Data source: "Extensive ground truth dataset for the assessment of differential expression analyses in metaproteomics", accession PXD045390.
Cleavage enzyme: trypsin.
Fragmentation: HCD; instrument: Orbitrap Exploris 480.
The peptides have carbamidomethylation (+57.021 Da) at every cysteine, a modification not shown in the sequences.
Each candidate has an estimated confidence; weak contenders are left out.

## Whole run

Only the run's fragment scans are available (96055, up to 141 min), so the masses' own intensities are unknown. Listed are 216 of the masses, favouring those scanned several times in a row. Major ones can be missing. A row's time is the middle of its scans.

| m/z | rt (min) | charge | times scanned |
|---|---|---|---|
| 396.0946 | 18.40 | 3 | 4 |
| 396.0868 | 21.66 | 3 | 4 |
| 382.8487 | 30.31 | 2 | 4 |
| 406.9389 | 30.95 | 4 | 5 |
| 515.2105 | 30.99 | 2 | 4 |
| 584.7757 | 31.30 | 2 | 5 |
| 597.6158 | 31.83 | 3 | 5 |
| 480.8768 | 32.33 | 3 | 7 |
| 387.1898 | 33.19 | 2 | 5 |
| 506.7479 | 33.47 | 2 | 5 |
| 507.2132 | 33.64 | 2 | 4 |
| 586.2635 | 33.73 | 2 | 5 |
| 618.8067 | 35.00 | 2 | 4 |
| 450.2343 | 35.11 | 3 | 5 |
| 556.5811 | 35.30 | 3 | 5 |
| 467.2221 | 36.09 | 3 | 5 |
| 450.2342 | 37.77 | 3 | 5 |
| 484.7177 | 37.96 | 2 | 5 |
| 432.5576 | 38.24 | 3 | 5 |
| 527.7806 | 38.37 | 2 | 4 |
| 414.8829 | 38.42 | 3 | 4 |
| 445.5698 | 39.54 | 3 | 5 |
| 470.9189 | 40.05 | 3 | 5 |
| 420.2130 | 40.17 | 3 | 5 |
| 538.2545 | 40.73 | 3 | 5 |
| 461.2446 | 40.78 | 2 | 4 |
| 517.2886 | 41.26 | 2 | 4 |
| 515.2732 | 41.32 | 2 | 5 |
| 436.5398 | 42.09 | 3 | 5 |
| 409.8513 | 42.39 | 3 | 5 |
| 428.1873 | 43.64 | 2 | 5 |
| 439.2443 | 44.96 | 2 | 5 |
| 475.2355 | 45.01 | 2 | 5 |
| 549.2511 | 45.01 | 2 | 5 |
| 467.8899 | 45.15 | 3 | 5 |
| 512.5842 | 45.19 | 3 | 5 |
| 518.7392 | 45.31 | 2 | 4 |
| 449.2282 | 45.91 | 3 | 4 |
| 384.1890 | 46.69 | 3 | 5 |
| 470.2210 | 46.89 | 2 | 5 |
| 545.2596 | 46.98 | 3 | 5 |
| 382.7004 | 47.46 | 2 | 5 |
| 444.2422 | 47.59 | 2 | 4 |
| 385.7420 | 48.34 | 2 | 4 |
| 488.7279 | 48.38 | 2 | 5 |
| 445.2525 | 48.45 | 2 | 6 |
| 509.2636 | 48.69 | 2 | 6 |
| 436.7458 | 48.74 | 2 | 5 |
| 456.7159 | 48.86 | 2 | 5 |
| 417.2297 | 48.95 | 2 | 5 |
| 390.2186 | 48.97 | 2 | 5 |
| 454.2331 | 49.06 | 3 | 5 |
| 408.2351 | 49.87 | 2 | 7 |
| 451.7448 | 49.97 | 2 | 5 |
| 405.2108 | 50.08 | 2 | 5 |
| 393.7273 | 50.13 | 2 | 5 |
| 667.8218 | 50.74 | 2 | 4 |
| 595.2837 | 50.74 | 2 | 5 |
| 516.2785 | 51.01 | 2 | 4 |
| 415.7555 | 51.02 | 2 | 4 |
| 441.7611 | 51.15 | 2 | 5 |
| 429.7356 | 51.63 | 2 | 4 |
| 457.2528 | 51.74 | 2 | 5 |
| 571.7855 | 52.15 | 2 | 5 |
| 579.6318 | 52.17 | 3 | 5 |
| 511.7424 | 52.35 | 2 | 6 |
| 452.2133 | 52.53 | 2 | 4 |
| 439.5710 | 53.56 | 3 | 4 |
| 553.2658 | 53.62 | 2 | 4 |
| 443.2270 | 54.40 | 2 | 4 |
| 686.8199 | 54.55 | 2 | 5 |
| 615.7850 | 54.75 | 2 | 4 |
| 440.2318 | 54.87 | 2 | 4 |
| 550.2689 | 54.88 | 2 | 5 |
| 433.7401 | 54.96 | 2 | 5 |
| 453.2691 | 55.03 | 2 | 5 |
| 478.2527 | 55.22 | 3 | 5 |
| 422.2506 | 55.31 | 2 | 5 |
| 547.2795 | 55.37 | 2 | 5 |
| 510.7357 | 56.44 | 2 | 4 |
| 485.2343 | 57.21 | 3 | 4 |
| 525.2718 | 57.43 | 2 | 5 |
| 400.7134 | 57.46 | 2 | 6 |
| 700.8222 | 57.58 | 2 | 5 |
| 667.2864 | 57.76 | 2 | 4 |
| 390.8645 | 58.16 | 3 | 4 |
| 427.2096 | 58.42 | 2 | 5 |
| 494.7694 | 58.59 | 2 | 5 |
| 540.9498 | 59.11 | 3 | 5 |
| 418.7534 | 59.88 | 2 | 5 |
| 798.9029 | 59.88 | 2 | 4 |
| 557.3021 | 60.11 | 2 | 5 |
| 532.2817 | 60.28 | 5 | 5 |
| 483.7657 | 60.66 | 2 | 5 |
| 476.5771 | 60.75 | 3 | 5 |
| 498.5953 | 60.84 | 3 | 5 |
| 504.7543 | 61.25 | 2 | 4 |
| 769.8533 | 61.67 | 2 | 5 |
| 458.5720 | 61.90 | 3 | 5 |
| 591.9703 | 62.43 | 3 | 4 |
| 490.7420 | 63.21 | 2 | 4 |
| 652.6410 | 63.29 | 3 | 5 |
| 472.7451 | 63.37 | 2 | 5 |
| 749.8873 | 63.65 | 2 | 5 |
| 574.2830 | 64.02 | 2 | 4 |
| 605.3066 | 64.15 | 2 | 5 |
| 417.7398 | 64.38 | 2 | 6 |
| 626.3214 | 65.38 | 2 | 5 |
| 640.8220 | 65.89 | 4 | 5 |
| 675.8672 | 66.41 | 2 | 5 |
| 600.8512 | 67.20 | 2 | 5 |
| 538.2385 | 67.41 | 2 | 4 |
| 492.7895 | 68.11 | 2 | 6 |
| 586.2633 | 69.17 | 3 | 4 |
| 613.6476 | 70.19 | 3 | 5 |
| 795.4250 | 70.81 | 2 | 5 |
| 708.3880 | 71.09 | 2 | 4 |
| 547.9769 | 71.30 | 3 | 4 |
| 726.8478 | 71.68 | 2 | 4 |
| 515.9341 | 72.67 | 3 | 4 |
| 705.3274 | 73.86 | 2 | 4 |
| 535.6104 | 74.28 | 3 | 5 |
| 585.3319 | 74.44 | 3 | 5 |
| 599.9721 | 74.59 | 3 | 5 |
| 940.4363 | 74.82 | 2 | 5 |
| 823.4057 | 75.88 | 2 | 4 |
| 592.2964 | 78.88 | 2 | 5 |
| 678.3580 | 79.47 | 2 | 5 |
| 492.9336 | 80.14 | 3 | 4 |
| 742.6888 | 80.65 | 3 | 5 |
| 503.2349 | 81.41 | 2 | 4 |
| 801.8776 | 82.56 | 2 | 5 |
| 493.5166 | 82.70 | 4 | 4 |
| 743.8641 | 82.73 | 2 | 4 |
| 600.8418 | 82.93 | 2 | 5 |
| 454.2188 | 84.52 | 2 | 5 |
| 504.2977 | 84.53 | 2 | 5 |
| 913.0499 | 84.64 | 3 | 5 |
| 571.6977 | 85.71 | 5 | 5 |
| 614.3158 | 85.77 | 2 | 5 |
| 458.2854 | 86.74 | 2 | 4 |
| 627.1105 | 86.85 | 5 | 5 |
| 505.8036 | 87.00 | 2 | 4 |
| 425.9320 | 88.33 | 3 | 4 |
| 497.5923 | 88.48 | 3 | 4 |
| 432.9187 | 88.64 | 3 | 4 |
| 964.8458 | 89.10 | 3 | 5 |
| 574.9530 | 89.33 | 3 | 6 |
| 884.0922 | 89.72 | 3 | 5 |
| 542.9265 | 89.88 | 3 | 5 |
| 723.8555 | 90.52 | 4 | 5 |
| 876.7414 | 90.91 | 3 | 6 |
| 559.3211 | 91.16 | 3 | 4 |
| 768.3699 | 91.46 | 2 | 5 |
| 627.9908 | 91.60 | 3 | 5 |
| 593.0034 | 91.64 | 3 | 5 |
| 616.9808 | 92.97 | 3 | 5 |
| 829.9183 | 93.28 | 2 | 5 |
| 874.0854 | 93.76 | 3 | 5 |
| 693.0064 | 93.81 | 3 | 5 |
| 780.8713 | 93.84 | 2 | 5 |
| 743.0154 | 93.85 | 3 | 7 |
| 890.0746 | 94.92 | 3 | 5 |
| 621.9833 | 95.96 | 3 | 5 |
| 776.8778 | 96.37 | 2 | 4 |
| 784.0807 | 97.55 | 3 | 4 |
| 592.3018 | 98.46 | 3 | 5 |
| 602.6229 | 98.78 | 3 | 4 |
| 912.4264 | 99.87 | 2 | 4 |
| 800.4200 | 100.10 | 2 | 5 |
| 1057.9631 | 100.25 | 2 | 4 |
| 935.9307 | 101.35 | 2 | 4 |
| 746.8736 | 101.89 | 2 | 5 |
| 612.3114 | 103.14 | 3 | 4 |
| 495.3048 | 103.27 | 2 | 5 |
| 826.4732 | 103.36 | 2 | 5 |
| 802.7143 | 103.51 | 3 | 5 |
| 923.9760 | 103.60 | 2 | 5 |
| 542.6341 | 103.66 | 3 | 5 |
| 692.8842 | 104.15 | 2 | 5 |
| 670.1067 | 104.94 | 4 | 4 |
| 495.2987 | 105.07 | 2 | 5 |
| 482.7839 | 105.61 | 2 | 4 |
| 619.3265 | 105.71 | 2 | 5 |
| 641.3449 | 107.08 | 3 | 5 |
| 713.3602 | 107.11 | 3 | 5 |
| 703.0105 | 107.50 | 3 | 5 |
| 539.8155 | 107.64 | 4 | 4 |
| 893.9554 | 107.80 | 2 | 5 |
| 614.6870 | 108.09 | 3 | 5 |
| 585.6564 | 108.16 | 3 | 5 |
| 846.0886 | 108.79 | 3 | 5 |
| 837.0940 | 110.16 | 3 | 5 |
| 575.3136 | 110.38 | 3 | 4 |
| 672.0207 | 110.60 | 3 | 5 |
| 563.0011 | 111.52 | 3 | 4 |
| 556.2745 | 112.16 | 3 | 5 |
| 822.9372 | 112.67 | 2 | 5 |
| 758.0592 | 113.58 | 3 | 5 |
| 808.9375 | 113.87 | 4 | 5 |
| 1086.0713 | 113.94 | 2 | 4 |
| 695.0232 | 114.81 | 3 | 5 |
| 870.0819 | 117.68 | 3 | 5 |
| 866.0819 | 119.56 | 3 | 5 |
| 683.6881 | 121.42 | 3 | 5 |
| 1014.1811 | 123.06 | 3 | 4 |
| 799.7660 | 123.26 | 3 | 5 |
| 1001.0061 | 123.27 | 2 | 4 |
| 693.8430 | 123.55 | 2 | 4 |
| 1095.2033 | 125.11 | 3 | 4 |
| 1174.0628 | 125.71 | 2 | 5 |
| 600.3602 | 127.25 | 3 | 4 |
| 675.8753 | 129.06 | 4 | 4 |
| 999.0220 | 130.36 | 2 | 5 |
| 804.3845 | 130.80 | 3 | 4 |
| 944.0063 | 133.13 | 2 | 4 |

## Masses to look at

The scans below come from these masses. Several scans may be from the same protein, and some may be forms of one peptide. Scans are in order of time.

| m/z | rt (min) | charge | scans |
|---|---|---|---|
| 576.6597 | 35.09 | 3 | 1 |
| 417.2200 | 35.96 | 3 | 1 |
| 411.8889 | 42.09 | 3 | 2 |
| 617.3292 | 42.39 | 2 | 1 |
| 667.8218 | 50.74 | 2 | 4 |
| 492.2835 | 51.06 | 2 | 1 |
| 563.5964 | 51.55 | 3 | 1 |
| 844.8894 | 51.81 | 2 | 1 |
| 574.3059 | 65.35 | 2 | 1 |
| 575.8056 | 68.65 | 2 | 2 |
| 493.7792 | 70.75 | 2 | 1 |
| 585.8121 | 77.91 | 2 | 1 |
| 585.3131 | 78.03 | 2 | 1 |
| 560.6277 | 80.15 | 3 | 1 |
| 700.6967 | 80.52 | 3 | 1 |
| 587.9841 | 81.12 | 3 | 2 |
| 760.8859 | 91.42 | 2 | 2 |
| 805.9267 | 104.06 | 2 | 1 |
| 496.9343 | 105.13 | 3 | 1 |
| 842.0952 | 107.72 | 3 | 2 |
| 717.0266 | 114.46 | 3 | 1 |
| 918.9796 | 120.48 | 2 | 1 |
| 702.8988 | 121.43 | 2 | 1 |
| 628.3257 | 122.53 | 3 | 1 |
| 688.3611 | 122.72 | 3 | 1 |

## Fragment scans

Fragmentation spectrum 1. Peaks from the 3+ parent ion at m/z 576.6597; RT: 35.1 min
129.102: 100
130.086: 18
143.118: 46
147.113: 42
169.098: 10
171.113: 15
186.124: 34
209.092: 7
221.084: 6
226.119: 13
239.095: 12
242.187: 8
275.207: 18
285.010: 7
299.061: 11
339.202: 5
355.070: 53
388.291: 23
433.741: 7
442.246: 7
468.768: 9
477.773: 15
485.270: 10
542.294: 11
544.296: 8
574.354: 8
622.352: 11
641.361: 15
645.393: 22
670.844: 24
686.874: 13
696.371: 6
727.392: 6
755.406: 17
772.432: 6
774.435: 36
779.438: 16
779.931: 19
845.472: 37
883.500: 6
Shortlist: no confident match

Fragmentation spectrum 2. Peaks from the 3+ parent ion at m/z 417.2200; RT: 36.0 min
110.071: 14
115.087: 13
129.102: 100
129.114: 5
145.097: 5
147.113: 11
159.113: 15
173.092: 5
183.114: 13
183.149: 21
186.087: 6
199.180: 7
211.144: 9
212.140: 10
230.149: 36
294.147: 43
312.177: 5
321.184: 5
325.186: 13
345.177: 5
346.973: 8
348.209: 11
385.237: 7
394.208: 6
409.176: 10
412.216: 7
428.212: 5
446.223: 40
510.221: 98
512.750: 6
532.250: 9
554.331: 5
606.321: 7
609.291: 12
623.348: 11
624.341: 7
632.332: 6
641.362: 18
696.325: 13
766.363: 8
Shortlist: {"TKPINSVTDM(ox)K": "firm"}
Source protein: TRAP family solute-binding component of C4-dicarboxylate transporter (RL4358, Q1MB40, Rhizobium johnstonii)
Matched peaks: 129.102 is y(1)-H2O, 147.113 is y(1), 183.149 is int. PI-CO, 211.144 is int. PI, 212.140 is b(2)-H2O, 230.149 is b(2), 294.147 is y(2), 312.177 is b(6)-H2O++, 321.184 is b(6)++, 325.186 is int. PIN, 345.177 is y(3)-CH4SO, 409.176 is y(3), 412.216 is int. PINS, 446.223 is y(4)-CH4SO, 510.221 is y(4), 554.331 is b(5), 609.291 is y(5), 623.348 is b(6)-H2O, 624.341 is b(6)-NH3, 641.362 is b(6), 696.325 is y(6)

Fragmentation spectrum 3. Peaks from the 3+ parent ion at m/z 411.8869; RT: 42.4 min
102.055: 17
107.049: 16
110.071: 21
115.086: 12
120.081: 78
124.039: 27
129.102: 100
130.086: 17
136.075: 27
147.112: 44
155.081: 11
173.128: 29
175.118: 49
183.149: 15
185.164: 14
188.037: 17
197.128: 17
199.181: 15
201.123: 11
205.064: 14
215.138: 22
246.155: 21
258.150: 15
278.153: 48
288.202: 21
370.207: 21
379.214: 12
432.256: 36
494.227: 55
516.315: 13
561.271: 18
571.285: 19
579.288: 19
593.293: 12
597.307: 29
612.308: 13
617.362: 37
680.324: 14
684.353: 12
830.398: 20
Against scan 2, the neutral mass is about 16.00 Da lighter. The peaks in common include that scan's y(1). Moved by the same mass: scan 2's y(2) to 278.153, y(4) to 494.227, y(5) to 593.293, y(6) to 680.324.
Shortlist: {"TKPINSVTDMK": "firm"}
Source protein: TRAP family solute-binding component of C4-dicarboxylate transporter (RL4358, Q1MB40, Rhizobium johnstonii)
Matched peaks: 129.102 is y(1)-H2O, 130.086 is y(1)-NH3, 147.112 is y(1), 278.153 is y(2), 494.227 is y(4), 593.293 is y(5), 680.324 is y(6)

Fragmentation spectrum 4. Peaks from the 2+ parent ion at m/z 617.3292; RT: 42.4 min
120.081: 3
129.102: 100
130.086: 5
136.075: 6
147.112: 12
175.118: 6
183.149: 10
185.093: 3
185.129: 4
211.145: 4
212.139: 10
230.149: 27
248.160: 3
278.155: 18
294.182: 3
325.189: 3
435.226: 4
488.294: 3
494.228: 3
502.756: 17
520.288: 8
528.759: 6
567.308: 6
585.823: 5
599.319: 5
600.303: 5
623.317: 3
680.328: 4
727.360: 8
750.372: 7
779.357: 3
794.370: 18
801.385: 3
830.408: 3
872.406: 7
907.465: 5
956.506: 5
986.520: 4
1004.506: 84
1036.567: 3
The same neutral mass as scan 3, in a different charge state and at about the same time. Shared peaks include scan 3's y(1), y(2), y(4) and y(6).
Shortlist: {"TKPINSVTDMK": "firm"}
Source protein: TRAP family solute-binding component of C4-dicarboxylate transporter (RL4358, Q1MB40, Rhizobium johnstonii)
Matched peaks: 129.102 is y(1)-H2O, 130.086 is y(1)-NH3, 147.112 is y(1), 183.149 is int. PI-CO, 211.145 is int. PI, 212.139 is b(2)-H2O, 230.149 is b(2), 278.155 is y(2), 325.189 is int. PIN, 494.228 is y(4), 502.756 is y(9)++, 680.328 is y(6), 794.370 is y(7), 956.506 is b(9), 1004.506 is y(9)

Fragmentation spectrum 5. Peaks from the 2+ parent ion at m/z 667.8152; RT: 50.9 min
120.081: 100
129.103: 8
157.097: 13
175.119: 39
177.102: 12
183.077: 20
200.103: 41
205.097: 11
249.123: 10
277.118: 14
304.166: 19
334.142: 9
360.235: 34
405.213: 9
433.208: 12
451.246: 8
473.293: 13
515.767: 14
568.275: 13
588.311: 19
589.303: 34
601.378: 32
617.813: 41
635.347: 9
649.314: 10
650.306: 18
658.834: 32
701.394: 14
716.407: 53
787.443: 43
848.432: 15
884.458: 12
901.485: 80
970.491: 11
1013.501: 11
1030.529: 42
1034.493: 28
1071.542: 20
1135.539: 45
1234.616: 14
Shortlist: {"AQTGEM(ox)IDQGLR": "good"}
Source protein: Transmembrane protein (RL4532, Q1MAM2, Rhizobium johnstonii)
Matched peaks: 175.119 is y(1), 183.077 is b(2)-NH3, 200.103 is b(2), 568.275 is y(10)++, 588.311 is y(5), 701.394 is y(6), 848.432 is y(7), 970.491 is y(9)-CH4SO, 1034.493 is y(9), 1071.542 is y(10)-CH4SO, 1135.539 is y(10)
Probably mixed in: VGFENADQIGKR [z=2] - 157.097 is b(2), 304.166 is b(3), 360.235 is y(3), 433.208 is b(4), 601.378 is y(5), 716.407 is y(6), 787.443 is y(7), 901.485 is y(8), 1030.529 is y(9), 1234.616 is y(11)

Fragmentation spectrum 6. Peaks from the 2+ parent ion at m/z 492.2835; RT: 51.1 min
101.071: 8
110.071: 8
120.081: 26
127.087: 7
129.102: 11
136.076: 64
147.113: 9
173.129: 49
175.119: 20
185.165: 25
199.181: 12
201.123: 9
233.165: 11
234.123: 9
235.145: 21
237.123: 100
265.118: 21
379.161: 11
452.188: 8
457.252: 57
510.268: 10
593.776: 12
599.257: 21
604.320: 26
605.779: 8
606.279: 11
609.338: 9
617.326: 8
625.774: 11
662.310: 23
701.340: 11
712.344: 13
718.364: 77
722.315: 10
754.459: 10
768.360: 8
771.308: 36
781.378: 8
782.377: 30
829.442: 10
Shortlist: {"KGILDPQGR": "tentative"}
Source protein: Phosphoribosylformylglycinamidine synthase subunit PurS (purS, Q72II0, Thermus thermophilus), if the peptide is right
Matched peaks: 101.071 is imm(Q), 175.119 is y(1), 457.252 is y(4)
Probably mixed in: HAGGEFLVGDGQTGK [z=3] - 147.113 is y(1), 452.188 is b(5), 599.257 is b(6), 662.310 is y(7), 712.344 is b(7)

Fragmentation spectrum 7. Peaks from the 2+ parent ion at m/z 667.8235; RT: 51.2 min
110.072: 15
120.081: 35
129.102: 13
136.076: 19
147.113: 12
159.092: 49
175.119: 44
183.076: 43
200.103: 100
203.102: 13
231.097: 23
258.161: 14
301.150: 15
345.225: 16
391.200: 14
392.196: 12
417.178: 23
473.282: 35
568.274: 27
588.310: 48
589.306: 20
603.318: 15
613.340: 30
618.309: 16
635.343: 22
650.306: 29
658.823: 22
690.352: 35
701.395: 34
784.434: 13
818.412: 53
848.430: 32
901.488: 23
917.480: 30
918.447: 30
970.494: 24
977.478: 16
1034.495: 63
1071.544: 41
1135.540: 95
Same precursor as scan 5 and at about the same time. Recurring here: scan 5's b(2), y(1), y(5), y(6), y(7), y(9), y(10) and y(10)++.
Shortlist: {"AQTGEM(ox)IDQGLR": "firm"}
Source protein: Transmembrane protein (RL4532, Q1MAM2, Rhizobium johnstonii)
Matched peaks: 175.119 is y(1), 183.076 is b(2)-NH3, 200.103 is b(2), 301.150 is b(3), 345.225 is y(3), 473.282 is y(4), 568.274 is y(10)++, 588.310 is y(5), 658.823 is precursor-H2O++, 701.395 is y(6), 784.434 is y(7)-CH4SO, 848.430 is y(7), 970.494 is y(9)-CH4SO, 977.478 is y(8), 1034.495 is y(9), 1071.544 is y(10)-CH4SO, 1135.540 is y(10)

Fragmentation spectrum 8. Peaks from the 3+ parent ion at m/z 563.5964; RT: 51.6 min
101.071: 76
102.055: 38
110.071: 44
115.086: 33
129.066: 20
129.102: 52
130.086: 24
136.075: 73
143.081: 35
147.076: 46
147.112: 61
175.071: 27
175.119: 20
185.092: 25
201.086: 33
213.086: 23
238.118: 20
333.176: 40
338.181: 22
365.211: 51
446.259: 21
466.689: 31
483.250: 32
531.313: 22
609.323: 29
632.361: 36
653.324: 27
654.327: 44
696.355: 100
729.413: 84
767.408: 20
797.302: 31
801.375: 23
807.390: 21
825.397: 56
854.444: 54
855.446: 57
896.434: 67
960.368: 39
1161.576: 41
Shortlist: {"SSDTHPDGYPTVEGVK": "firm"}
Source protein: TRAP family solute-binding component of C4-dicarboxylate transporter (RL4358, Q1MB40, Rhizobium johnstonii)
Matched peaks: 102.055 is imm(E), 110.071 is imm(H), 129.102 is y(1)-H2O, 130.086 is y(1)-NH3, 136.075 is imm(Y), 147.076 is a(2), 147.112 is y(1), 175.071 is b(2), 365.211 is y(7)++, 531.313 is y(5), 632.361 is y(6), 729.413 is y(7), 797.302 is b(8), 801.375 is y(15)++, 960.368 is b(9), 1161.576 is y(11)
Probably mixed in: ETAESYLGEK [z=2] - 333.176 is y(3), 446.259 is y(4), 609.323 is y(5), 696.355 is y(6), 825.397 is y(7), 896.434 is y(8)

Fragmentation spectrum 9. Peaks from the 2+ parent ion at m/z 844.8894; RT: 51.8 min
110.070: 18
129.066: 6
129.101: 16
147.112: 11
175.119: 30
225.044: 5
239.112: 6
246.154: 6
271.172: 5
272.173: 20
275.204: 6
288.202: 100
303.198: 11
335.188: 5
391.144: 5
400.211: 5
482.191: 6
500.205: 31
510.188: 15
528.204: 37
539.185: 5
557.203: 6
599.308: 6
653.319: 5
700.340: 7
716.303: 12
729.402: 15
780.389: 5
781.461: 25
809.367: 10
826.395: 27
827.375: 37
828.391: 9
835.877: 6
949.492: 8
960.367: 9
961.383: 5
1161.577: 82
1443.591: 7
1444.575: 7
Same neutral mass as scan 8, in a different charge state and at about the same time. The peaks in common include that scan's b(9), y(1), y(7) and y(11).
Shortlist: {"SSDTHPDGYPTVEGVK": "firm"}
Source protein: TRAP family solute-binding component of C4-dicarboxylate transporter (RL4358, Q1MB40, Rhizobium johnstonii)
Matched peaks: 110.070 is imm(H), 129.101 is y(1)-H2O, 147.112 is y(1), 303.198 is y(3), 391.144 is b(4), 500.205 is a(5), 510.188 is b(5)-H2O, 528.204 is b(5), 700.340 is y(13)++, 729.402 is y(7), 835.877 is precursor-H2O++, 949.492 is y(9), 960.367 is b(9), 1161.577 is y(11), 1443.591 is b(14)

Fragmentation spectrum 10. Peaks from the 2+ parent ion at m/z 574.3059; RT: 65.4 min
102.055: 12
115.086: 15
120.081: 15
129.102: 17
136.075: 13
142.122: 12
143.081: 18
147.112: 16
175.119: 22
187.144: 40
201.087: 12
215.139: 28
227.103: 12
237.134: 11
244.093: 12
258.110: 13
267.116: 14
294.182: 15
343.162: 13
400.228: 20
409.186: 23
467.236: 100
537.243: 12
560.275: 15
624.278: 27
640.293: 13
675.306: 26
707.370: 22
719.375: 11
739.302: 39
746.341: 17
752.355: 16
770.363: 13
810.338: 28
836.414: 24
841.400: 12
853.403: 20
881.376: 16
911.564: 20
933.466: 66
Shortlist: {"LTPEDQAVFK": "firm"}
Source protein: TRAP family solute-binding component of C4-dicarboxylate transporter (RL4358, Q1MB40, Rhizobium johnstonii)
Matched peaks: 102.055 is imm(E), 120.081 is imm(F), 129.102 is y(1)-H2O, 147.112 is y(1), 187.144 is a(2), 215.139 is b(2), 294.182 is y(2), 467.236 is y(8)++, 640.293 is int. PEDQAV, 707.370 is y(6), 836.414 is y(7), 933.466 is y(8)
Probably mixed in: GGINEVAEAAADSQSM(ox)R [z=3] - 175.119 is y(1), 409.186 is y(3), 537.243 is y(4), 624.278 is y(5), 739.302 is y(6), 770.363 is b(8), 810.338 is y(7), 841.400 is b(9), 881.376 is y(8)

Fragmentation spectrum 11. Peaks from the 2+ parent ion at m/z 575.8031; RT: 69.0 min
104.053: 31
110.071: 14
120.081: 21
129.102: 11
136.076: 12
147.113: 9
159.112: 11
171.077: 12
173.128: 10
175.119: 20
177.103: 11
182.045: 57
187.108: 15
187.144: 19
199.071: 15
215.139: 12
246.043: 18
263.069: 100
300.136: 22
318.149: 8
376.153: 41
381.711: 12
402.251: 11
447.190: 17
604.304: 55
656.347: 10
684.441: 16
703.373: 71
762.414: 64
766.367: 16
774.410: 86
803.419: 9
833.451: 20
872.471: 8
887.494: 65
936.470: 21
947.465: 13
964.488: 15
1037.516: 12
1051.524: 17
Shortlist: {"VSMAPFNGTVK": "good"}
Source protein: TRAP family solute-binding component of C4-dicarboxylate transporter (RL4358, Q1MB40, Rhizobium johnstonii)
Matched peaks: 104.053 is imm(M), 120.081 is imm(F), 129.102 is y(1)-H2O, 147.113 is y(1), 159.112 is a(2), 187.108 is b(2), 300.136 is b(3)-H2O, 318.149 is b(3), 381.711 is y(7)++, 762.414 is y(7), 833.451 is y(8), 947.465 is y(9)-NH3, 964.488 is y(9), 1051.524 is y(10)
Probably mixed in: DM(ox)LAVSDNLR [z=2] - 175.119 is y(1), 263.069 is b(2), 376.153 is b(3), 447.190 is b(4), 604.304 is y(5), 703.373 is y(6), 774.410 is y(7), 887.494 is y(8)

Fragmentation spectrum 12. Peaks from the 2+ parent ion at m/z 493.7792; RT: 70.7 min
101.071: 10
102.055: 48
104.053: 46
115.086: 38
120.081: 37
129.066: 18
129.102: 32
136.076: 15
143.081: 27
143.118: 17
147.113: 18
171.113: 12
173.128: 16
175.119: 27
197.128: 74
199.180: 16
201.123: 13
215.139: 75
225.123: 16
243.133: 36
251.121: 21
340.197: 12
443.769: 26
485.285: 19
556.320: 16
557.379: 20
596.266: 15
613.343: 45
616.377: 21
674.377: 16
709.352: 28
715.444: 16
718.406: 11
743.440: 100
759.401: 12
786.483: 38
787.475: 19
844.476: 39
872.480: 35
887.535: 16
Shortlist: {"AAGDALELVK": "tentative"}
Source protein: ATP-binding component of ABC transporter (RL4191, Q1MBK3, Rhizobium johnstonii), if the peptide is right
Matched peaks: 102.055 is imm(E), 115.086 is a(2), 129.102 is y(1)-H2O, 143.081 is b(2), 147.113 is y(1), 844.476 is y(8)

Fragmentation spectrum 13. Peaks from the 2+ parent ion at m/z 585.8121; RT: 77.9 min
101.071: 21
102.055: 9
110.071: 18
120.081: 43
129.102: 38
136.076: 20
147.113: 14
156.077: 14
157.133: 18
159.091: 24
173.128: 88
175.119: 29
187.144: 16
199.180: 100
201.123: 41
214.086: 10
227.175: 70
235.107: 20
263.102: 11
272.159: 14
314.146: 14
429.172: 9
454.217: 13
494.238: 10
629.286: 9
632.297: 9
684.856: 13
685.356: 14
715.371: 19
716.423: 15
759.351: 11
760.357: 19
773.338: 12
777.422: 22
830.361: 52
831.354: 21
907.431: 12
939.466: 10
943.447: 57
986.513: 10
Shortlist: {"ILLGGSSLDGTH selected as M+1": "firm"}
Source protein: BON domain-containing protein (RL4370, Q1MB28, Rhizobium johnstonii)
Matched peaks: 110.071 is imm(H), 156.077 is y(1), 199.180 is a(2), 227.175 is b(2), 314.146 is y(3), 429.172 is y(4), 629.286 is y(6), 773.338 is y(8), 830.361 is y(9), 943.447 is y(10)

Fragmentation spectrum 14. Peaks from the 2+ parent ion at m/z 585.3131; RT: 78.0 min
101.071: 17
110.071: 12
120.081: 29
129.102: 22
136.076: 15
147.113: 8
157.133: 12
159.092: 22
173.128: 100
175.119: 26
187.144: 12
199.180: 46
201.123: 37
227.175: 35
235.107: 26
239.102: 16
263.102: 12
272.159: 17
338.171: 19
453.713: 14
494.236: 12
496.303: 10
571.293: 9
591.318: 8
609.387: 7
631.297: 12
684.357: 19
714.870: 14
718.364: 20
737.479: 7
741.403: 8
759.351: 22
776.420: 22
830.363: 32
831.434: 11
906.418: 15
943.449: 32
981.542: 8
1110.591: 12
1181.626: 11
Shortlist: {"ILLGGSSLDGTH": "tentative"}
Source protein: BON domain-containing protein (RL4370, Q1MB28, Rhizobium johnstonii), if the peptide is right
Matched peaks: 110.071 is imm(H), 199.180 is a(2), 227.175 is b(2), 830.363 is y(9), 943.449 is y(10)
Probably mixed in: TVAIWAEEDKLALHR [z=3] - 175.119 is y(1), 201.123 is b(2), 272.159 is b(3), 609.387 is y(5), 737.479 is y(6), 981.542 is y(8), 1110.591 is y(9), 1181.626 is y(10)

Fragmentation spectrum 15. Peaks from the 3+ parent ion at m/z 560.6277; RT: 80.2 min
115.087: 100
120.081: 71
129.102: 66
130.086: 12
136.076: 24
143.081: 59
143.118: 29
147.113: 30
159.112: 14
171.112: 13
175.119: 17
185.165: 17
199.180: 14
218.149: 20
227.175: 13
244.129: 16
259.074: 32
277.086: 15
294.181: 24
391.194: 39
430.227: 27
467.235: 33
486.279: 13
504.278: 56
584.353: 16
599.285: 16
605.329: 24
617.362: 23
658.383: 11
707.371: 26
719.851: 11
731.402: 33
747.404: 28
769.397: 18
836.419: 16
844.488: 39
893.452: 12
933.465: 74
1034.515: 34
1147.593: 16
Against scan 10, the neutral mass is about 532.26 Da heavier. Recurring here: that scan's y(1), y(2), y(6), y(7), y(8) and y(8)++. Moved by the same mass: scan 10's b(2) to 747.404 (b(7) here).
Shortlist: {"AAFDKLTPEDQAVFK": "firm"}
Source protein: TRAP family solute-binding component of C4-dicarboxylate transporter (RL4358, Q1MB40, Rhizobium johnstonii)
Matched peaks: 115.087 is a(2), 120.081 is imm(F), 129.102 is y(1)-H2O, 130.086 is y(1)-NH3, 143.081 is b(2), 143.118 is int. AV-CO, 147.113 is y(1), 171.112 is int. AV, 244.129 is int. DK, 294.181 is y(2), 467.235 is y(8)++, 504.278 is int. FDKL, 707.371 is y(6), 747.404 is b(7), 769.397 is y(13)++, 836.419 is y(7), 933.465 is y(8), 1034.515 is y(9), 1147.593 is y(10)

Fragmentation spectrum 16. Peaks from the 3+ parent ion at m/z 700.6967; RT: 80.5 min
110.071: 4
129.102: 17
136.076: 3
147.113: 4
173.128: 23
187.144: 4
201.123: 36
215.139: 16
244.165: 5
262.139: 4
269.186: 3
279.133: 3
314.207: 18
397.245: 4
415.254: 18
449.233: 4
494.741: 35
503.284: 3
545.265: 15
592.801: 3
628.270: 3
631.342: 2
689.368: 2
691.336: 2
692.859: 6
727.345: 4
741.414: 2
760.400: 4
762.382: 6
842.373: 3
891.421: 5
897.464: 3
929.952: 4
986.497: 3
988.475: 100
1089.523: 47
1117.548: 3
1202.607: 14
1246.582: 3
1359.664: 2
Shortlist: {"KLEEAGIIEGYHAMLNSPK": "good"}
Source protein: AsnC family transcriptional regulatory protein (RL3427, Q1MDR2, Rhizobium johnstonii)
Matched peaks: 110.071 is imm(H), 129.102 is y(1)-H2O, 136.076 is imm(Y), 147.113 is y(1), 244.165 is y(2), 449.233 is y(8)++, 689.368 is y(6), 741.414 is b(7), 760.400 is y(7), 897.464 is y(8), 929.952 is y(17)++, 986.497 is y(18)++, 1117.548 is y(10), 1246.582 is y(11), 1359.664 is y(12)

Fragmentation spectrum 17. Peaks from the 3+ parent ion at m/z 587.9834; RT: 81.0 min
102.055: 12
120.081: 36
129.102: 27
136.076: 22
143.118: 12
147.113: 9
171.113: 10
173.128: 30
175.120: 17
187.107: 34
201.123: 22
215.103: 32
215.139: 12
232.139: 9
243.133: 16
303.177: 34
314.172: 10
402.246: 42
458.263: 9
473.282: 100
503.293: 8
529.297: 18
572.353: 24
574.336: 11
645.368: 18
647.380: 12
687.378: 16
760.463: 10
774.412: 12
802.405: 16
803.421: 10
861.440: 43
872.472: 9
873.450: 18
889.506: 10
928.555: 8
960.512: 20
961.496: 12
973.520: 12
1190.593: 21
Shortlist: {"IKELYLEADDVAVAGR": "firm"}
Source protein: Transmembrane protein (RL4532, Q1MAM2, Rhizobium johnstonii)
Matched peaks: 102.055 is imm(E), 136.076 is imm(Y), 143.118 is int. VA-CO, 171.113 is int. VA, 175.120 is y(1), 215.139 is int. EL-CO, 232.139 is y(2), 243.133 is int. EL, 303.177 is y(3), 402.246 is y(4), 473.282 is y(5), 572.353 is y(6), 647.380 is b(5), 687.378 is y(7), 760.463 is b(6), 802.405 is y(8), 872.472 is b(7)-NH3, 873.450 is y(9), 889.506 is b(7), 1190.593 is b(10)
Probably mixed in: DVVSEAASQLR [z=2] - 215.103 is b(2), 314.172 is b(3), 503.293 is y(4), 645.368 is y(6), 774.412 is y(7), 861.440 is y(8), 960.512 is y(9)

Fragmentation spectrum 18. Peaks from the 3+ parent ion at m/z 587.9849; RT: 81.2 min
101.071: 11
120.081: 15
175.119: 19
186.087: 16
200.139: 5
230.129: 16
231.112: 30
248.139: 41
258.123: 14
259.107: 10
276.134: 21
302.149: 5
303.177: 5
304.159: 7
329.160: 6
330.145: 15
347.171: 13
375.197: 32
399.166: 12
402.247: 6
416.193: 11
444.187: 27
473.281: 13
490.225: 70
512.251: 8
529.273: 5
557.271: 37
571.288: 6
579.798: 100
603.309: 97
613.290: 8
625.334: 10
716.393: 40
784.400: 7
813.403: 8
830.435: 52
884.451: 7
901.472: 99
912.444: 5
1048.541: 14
The same precursor as scan 17 and at about the same time. Shared peaks include that scan's y(1), y(3), y(4) and y(5).
Shortlist: {"IKELYLEADDVAVAGR": "good"}
Source protein: Transmembrane protein (RL4532, Q1MAM2, Rhizobium johnstonii)
Matched peaks: 175.119 is y(1), 303.177 is y(3), 402.247 is y(4), 473.281 is y(5), 529.273 is b(9)-H2O++, 784.400 is y(8)-H2O
Probably mixed in: QFANLLDAER [z=2] - 276.134 is b(2), 347.171 is b(3), 375.197 is y(3), 490.225 is y(4), 603.309 is y(5), 716.393 is y(6), 830.435 is y(7), 901.472 is y(8), 1048.541 is y(9)

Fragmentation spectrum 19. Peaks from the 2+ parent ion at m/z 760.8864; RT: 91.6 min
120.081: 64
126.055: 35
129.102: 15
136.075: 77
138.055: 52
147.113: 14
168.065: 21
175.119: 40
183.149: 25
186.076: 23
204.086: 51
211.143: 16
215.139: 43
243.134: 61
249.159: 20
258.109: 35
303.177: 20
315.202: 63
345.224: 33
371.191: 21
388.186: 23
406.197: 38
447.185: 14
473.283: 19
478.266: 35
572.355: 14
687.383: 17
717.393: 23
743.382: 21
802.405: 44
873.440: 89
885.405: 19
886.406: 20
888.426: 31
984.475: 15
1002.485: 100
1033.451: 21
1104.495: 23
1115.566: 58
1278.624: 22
Compared with scan 17, this peptide measures about 241.17 Da lighter. Shared peaks include scan 17's y(1), y(3), y(5), y(6), y(7), y(8) and y(9).
Shortlist: {"ELYLEADDVAVAGR": "firm"}
Source protein: Transmembrane protein (RL4532, Q1MAM2, Rhizobium johnstonii)
Matched peaks: 136.075 is imm(Y), 175.119 is y(1), 215.139 is a(2), 243.134 is b(2), 303.177 is y(3), 388.186 is b(3)-H2O, 406.197 is b(3), 473.283 is y(5), 572.355 is y(6), 687.383 is y(7), 802.405 is y(8), 873.440 is y(9), 984.475 is y(10)-H2O, 1002.485 is y(10), 1115.566 is y(11), 1278.624 is y(12)

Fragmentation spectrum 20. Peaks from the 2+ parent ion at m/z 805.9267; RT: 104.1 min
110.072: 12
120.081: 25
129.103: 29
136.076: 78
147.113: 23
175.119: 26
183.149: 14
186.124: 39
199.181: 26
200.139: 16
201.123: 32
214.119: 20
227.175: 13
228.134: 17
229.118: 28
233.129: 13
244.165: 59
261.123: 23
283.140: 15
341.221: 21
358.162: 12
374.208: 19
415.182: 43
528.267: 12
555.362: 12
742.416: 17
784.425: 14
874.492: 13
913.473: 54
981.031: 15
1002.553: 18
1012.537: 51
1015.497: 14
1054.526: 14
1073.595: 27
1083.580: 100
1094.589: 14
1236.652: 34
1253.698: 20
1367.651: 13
Shortlist: {"DLEGIAVEDNPALVR": "firm"}
Source protein: FAD-binding dehydrogenase (pRL120309, Q1M4F1, Rhizobium johnstonii)
Matched peaks: 175.119 is y(1), 201.123 is a(2), 229.118 is b(2), 283.140 is int. NPA, 341.221 is int. GIAV, 358.162 is b(3), 415.182 is b(4), 528.267 is b(5), 555.362 is y(5), 784.425 is y(7), 913.473 is y(8), 1012.537 is y(9), 1083.580 is y(10), 1236.652 is y(12)-NH3

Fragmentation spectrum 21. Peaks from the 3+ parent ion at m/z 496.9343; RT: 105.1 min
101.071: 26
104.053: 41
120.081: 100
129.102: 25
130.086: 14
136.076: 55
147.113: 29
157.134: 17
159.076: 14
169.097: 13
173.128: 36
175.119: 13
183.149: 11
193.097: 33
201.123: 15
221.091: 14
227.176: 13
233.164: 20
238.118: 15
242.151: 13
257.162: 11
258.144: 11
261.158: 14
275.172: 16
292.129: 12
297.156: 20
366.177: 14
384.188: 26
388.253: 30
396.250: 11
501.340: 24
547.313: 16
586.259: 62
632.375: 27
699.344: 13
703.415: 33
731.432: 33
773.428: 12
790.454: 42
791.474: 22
Shortlist: no peptide assigned

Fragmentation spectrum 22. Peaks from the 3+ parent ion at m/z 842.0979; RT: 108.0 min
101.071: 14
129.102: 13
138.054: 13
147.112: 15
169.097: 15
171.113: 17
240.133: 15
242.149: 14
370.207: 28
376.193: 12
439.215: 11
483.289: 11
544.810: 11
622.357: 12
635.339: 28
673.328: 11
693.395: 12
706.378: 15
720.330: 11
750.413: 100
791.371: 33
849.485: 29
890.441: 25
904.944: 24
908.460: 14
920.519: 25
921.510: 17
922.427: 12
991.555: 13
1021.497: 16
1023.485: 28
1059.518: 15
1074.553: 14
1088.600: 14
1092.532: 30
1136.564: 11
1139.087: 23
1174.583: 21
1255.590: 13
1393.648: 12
Shortlist: {"LGAQITMPDKQGFIDAMAPVYEK selected as M+1": "firm"}
Source protein: TRAP family solute-binding component of C4-dicarboxylate transporter (RL4358, Q1MB40, Rhizobium johnstonii)
Matched peaks: 101.071 is imm(Q), 129.102 is y(1)-H2O, 147.112 is y(1), 171.113 is b(2), 242.149 is b(3), 370.207 is b(4), 439.215 is y(3), 483.289 is b(5), 635.339 is y(5), 673.328 is int. PDKQGF, 706.378 is y(6), 890.441 is y(8)-H2O, 904.944 is y(16)++, 908.460 is y(8), 1023.485 is y(9), 1136.564 is y(10)

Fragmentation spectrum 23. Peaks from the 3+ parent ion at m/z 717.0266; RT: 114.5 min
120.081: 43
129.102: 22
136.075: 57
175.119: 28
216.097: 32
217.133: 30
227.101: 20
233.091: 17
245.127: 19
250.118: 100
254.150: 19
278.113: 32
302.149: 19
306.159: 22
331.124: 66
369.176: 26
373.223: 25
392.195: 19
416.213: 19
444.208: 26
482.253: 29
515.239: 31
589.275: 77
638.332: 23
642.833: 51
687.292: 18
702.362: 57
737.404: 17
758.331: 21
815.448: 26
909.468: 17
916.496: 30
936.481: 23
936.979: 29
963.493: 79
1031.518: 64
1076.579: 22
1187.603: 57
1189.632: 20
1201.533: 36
Shortlist: {"NYSLDEHTILPEVFVMNK": "good"}
Source protein: TRAP family solute-binding component of C4-dicarboxylate transporter (RL4358, Q1MB40, Rhizobium johnstonii)
Matched peaks: 120.081 is imm(F), 129.102 is y(1)-H2O, 136.075 is imm(Y), 250.118 is a(2), 278.113 is b(2), 392.195 is y(3), 482.253 is y(8)++, 638.332 is y(5), 737.404 is y(6), 936.481 is y(16)++, 936.979 is y(16)++ 13C, 963.493 is y(8), 1076.579 is y(9)
Probably mixed in: FPGVDTLLGPEMR [z=2] - 175.119 is y(1), 245.127 is b(2), 302.149 is b(3), 306.159 is y(2), 589.275 is y(5), 702.362 is y(6), 815.448 is y(7), 916.496 is y(8), 1031.518 is y(9), 1187.603 is y(11)

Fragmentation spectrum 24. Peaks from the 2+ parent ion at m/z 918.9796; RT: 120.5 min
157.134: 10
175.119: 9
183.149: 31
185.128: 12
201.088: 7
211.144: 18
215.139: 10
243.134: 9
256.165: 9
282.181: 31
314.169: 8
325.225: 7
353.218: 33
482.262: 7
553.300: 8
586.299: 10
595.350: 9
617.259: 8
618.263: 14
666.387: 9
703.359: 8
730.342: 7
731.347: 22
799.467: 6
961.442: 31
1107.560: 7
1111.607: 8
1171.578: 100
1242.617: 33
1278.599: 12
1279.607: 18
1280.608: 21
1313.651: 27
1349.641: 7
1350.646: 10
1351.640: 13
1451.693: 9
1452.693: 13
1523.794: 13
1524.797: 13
Shortlist: {"EIAPIAAPIPYDYFTR": "firm"}
Source protein: FAD-binding dehydrogenase (pRL120309, Q1M4F1, Rhizobium johnstonii)
Matched peaks: 157.134 is int. IA-CO, 175.119 is y(1), 183.149 is int. PI-CO, 185.128 is int. IA, 211.144 is int. PI, 215.139 is a(2), 243.134 is b(2), 256.165 is int. IAA, 282.181 is int. IAP, 314.169 is b(3), 353.218 is int. APIA, 586.299 is y(4), 595.350 is b(6), 666.387 is b(7), 961.442 is y(7), 1171.578 is y(9), 1242.617 is y(10), 1313.651 is y(11), 1523.794 is y(13), 1524.797 is y(13) 13C

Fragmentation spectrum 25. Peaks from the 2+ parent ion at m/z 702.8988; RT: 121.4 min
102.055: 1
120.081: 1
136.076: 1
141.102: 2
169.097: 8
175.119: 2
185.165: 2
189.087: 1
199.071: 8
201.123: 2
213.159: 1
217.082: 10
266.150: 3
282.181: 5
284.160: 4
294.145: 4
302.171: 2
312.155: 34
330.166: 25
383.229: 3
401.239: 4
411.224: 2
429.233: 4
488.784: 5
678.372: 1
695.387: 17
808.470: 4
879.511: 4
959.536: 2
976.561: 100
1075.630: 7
Shortlist: {"ESIVPALPYIFR": "firm"}
Source protein: TRAP family solute-binding component of C4-dicarboxylate transporter (RL4358, Q1MB40, Rhizobium johnstonii)
Matched peaks: 102.055 is a(1), 120.081 is imm(F), 136.076 is imm(Y), 141.102 is int. PA-CO, 169.097 is int. PA, 175.119 is y(1), 185.165 is int. IV-CO, 189.087 is a(2), 199.071 is b(2)-H2O, 201.123 is int. SI, 213.159 is int. IV, 217.082 is b(2), 282.181 is int. PAL, 302.171 is a(3), 312.155 is b(3)-H2O, 330.166 is b(3), 401.239 is a(4), 411.224 is b(4)-H2O, 429.233 is b(4), 488.784 is y(8)++, 695.387 is y(5), 808.470 is y(6), 879.511 is y(7), 959.536 is y(8)-NH3, 976.561 is y(8), 1075.630 is y(9)

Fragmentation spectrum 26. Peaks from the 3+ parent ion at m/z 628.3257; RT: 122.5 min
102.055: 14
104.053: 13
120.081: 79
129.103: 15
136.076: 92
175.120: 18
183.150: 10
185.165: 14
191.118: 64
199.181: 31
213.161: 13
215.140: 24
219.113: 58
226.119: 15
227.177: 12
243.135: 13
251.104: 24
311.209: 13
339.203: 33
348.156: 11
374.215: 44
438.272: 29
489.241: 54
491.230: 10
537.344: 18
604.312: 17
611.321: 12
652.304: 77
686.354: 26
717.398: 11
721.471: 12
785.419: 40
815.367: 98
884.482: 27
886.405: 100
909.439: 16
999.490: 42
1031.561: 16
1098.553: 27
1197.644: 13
Shortlist: {"AFEPAGLVVLAYYDAGAR": "firm"}
Source protein: TRAP family solute-binding component of C4-dicarboxylate transporter (RL4358, Q1MB40, Rhizobium johnstonii)
Matched peaks: 102.055 is imm(E), 120.081 is imm(F), 136.076 is imm(Y), 175.120 is y(1), 185.165 is int. LV-CO, 191.118 is a(2), 213.161 is int. LV, 219.113 is b(2), 226.119 is int. PAG, 339.203 is int. PAGL, 348.156 is b(3), 374.215 is y(4), 438.272 is int. PAGLV, 489.241 is y(5), 652.304 is y(6), 686.354 is b(7), 785.419 is b(8), 815.367 is y(7), 884.482 is b(9), 886.405 is y(8), 999.490 is y(9), 1098.553 is y(10)

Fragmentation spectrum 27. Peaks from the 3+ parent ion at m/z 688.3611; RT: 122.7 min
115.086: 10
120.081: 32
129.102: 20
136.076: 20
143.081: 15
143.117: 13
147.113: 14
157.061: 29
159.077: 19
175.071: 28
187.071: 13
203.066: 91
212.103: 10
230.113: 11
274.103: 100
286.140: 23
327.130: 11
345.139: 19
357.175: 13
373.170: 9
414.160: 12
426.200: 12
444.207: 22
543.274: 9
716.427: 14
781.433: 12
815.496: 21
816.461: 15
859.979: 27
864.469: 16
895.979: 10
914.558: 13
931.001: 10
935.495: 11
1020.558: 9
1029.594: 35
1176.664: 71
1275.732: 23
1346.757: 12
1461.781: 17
Shortlist: unknown

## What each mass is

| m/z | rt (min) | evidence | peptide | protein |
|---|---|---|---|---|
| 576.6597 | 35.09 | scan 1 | unassigned | - |
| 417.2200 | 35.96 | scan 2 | TKPINSVTDM(ox)K | TRAP family solute-binding component of C4-dicarboxylate transporter (Q1MB40) |
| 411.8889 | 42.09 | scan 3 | TKPINSVTDMK | TRAP family solute-binding component of C4-dicarboxylate transporter (Q1MB40) |
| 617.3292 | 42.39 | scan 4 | TKPINSVTDMK | TRAP family solute-binding component of C4-dicarboxylate transporter (Q1MB40) |
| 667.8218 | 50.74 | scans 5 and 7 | AQTGEM(ox)IDQGLR | Transmembrane protein (Q1MAM2) |
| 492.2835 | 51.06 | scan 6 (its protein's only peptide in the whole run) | KGILDPQGR (only a guess) | purS, if the peptide is right (rests on one peptide) |
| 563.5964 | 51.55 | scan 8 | SSDTHPDGYPTVEGVK | TRAP family solute-binding component of C4-dicarboxylate transporter (Q1MB40) |
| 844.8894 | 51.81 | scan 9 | SSDTHPDGYPTVEGVK | TRAP family solute-binding component of C4-dicarboxylate transporter (Q1MB40) |
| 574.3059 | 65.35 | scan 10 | LTPEDQAVFK | TRAP family solute-binding component of C4-dicarboxylate transporter (Q1MB40) |
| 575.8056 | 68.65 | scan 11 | VSMAPFNGTVK | TRAP family solute-binding component of C4-dicarboxylate transporter (Q1MB40) |
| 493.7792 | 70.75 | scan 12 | AAGDALELVK (uncertain) | ATP-binding component of ABC transporter (Q1MBK3), if the peptide is right |
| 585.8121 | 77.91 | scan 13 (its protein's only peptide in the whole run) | ILLGGSSLDGTH selected as M+1 | BON domain-containing protein (Q1MB28) (rests on one peptide) |
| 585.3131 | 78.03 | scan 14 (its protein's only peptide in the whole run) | ILLGGSSLDGTH (uncertain) | BON domain-containing protein (Q1MB28), if the peptide is right (rests on one peptide) |
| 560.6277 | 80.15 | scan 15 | AAFDKLTPEDQAVFK | TRAP family solute-binding component of C4-dicarboxylate transporter (Q1MB40) |
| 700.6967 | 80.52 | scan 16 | KLEEAGIIEGYHAMLNSPK | AsnC family transcriptional regulatory protein (Q1MDR2) |
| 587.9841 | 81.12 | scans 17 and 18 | IKELYLEADDVAVAGR | Transmembrane protein (Q1MAM2) |
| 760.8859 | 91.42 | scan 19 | ELYLEADDVAVAGR | Transmembrane protein (Q1MAM2) |
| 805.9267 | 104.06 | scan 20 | DLEGIAVEDNPALVR | FAD-binding dehydrogenase (Q1M4F1) |
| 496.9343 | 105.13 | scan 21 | unassigned | - |
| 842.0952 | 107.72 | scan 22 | LGAQITMPDKQGFIDAMAPVYEK selected as M+1 | TRAP family solute-binding component of C4-dicarboxylate transporter (Q1MB40) |
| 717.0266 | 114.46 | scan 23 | NYSLDEHTILPEVFVMNK | TRAP family solute-binding component of C4-dicarboxylate transporter (Q1MB40) |
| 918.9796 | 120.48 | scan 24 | EIAPIAAPIPYDYFTR | FAD-binding dehydrogenase (Q1M4F1) |
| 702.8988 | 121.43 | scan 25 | ESIVPALPYIFR | TRAP family solute-binding component of C4-dicarboxylate transporter (Q1MB40) |
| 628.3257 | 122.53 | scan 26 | AFEPAGLVVLAYYDAGAR | TRAP family solute-binding component of C4-dicarboxylate transporter (Q1MB40) |
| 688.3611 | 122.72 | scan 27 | unassigned | - |

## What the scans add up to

- Scans 2, 3, 4, 8, 9, 10, 11, 15, 22, 23, 25 and 26: 9 peptides of TRAP family solute-binding component of C4-dicarboxylate transporter (RL4358, Q1MB40, Rhizobium johnstonii). These scans cover residues 30-45, 89-111, 131-148, 154-164, 225-257 and 285-307 of its 325 residues.
- Scans 5, 7, 17, 18 and 19: 3 peptides of Transmembrane protein (RL4532, Q1MAM2, Rhizobium johnstonii). These scans cover residues 11-22 and 199-214 of its 242 residues.
- Scans 20 and 24: 2 peptides of FAD-binding dehydrogenase (pRL120309, Q1M4F1, Rhizobium johnstonii). These scans cover residues 10-24 and 248-263 of its 469 residues.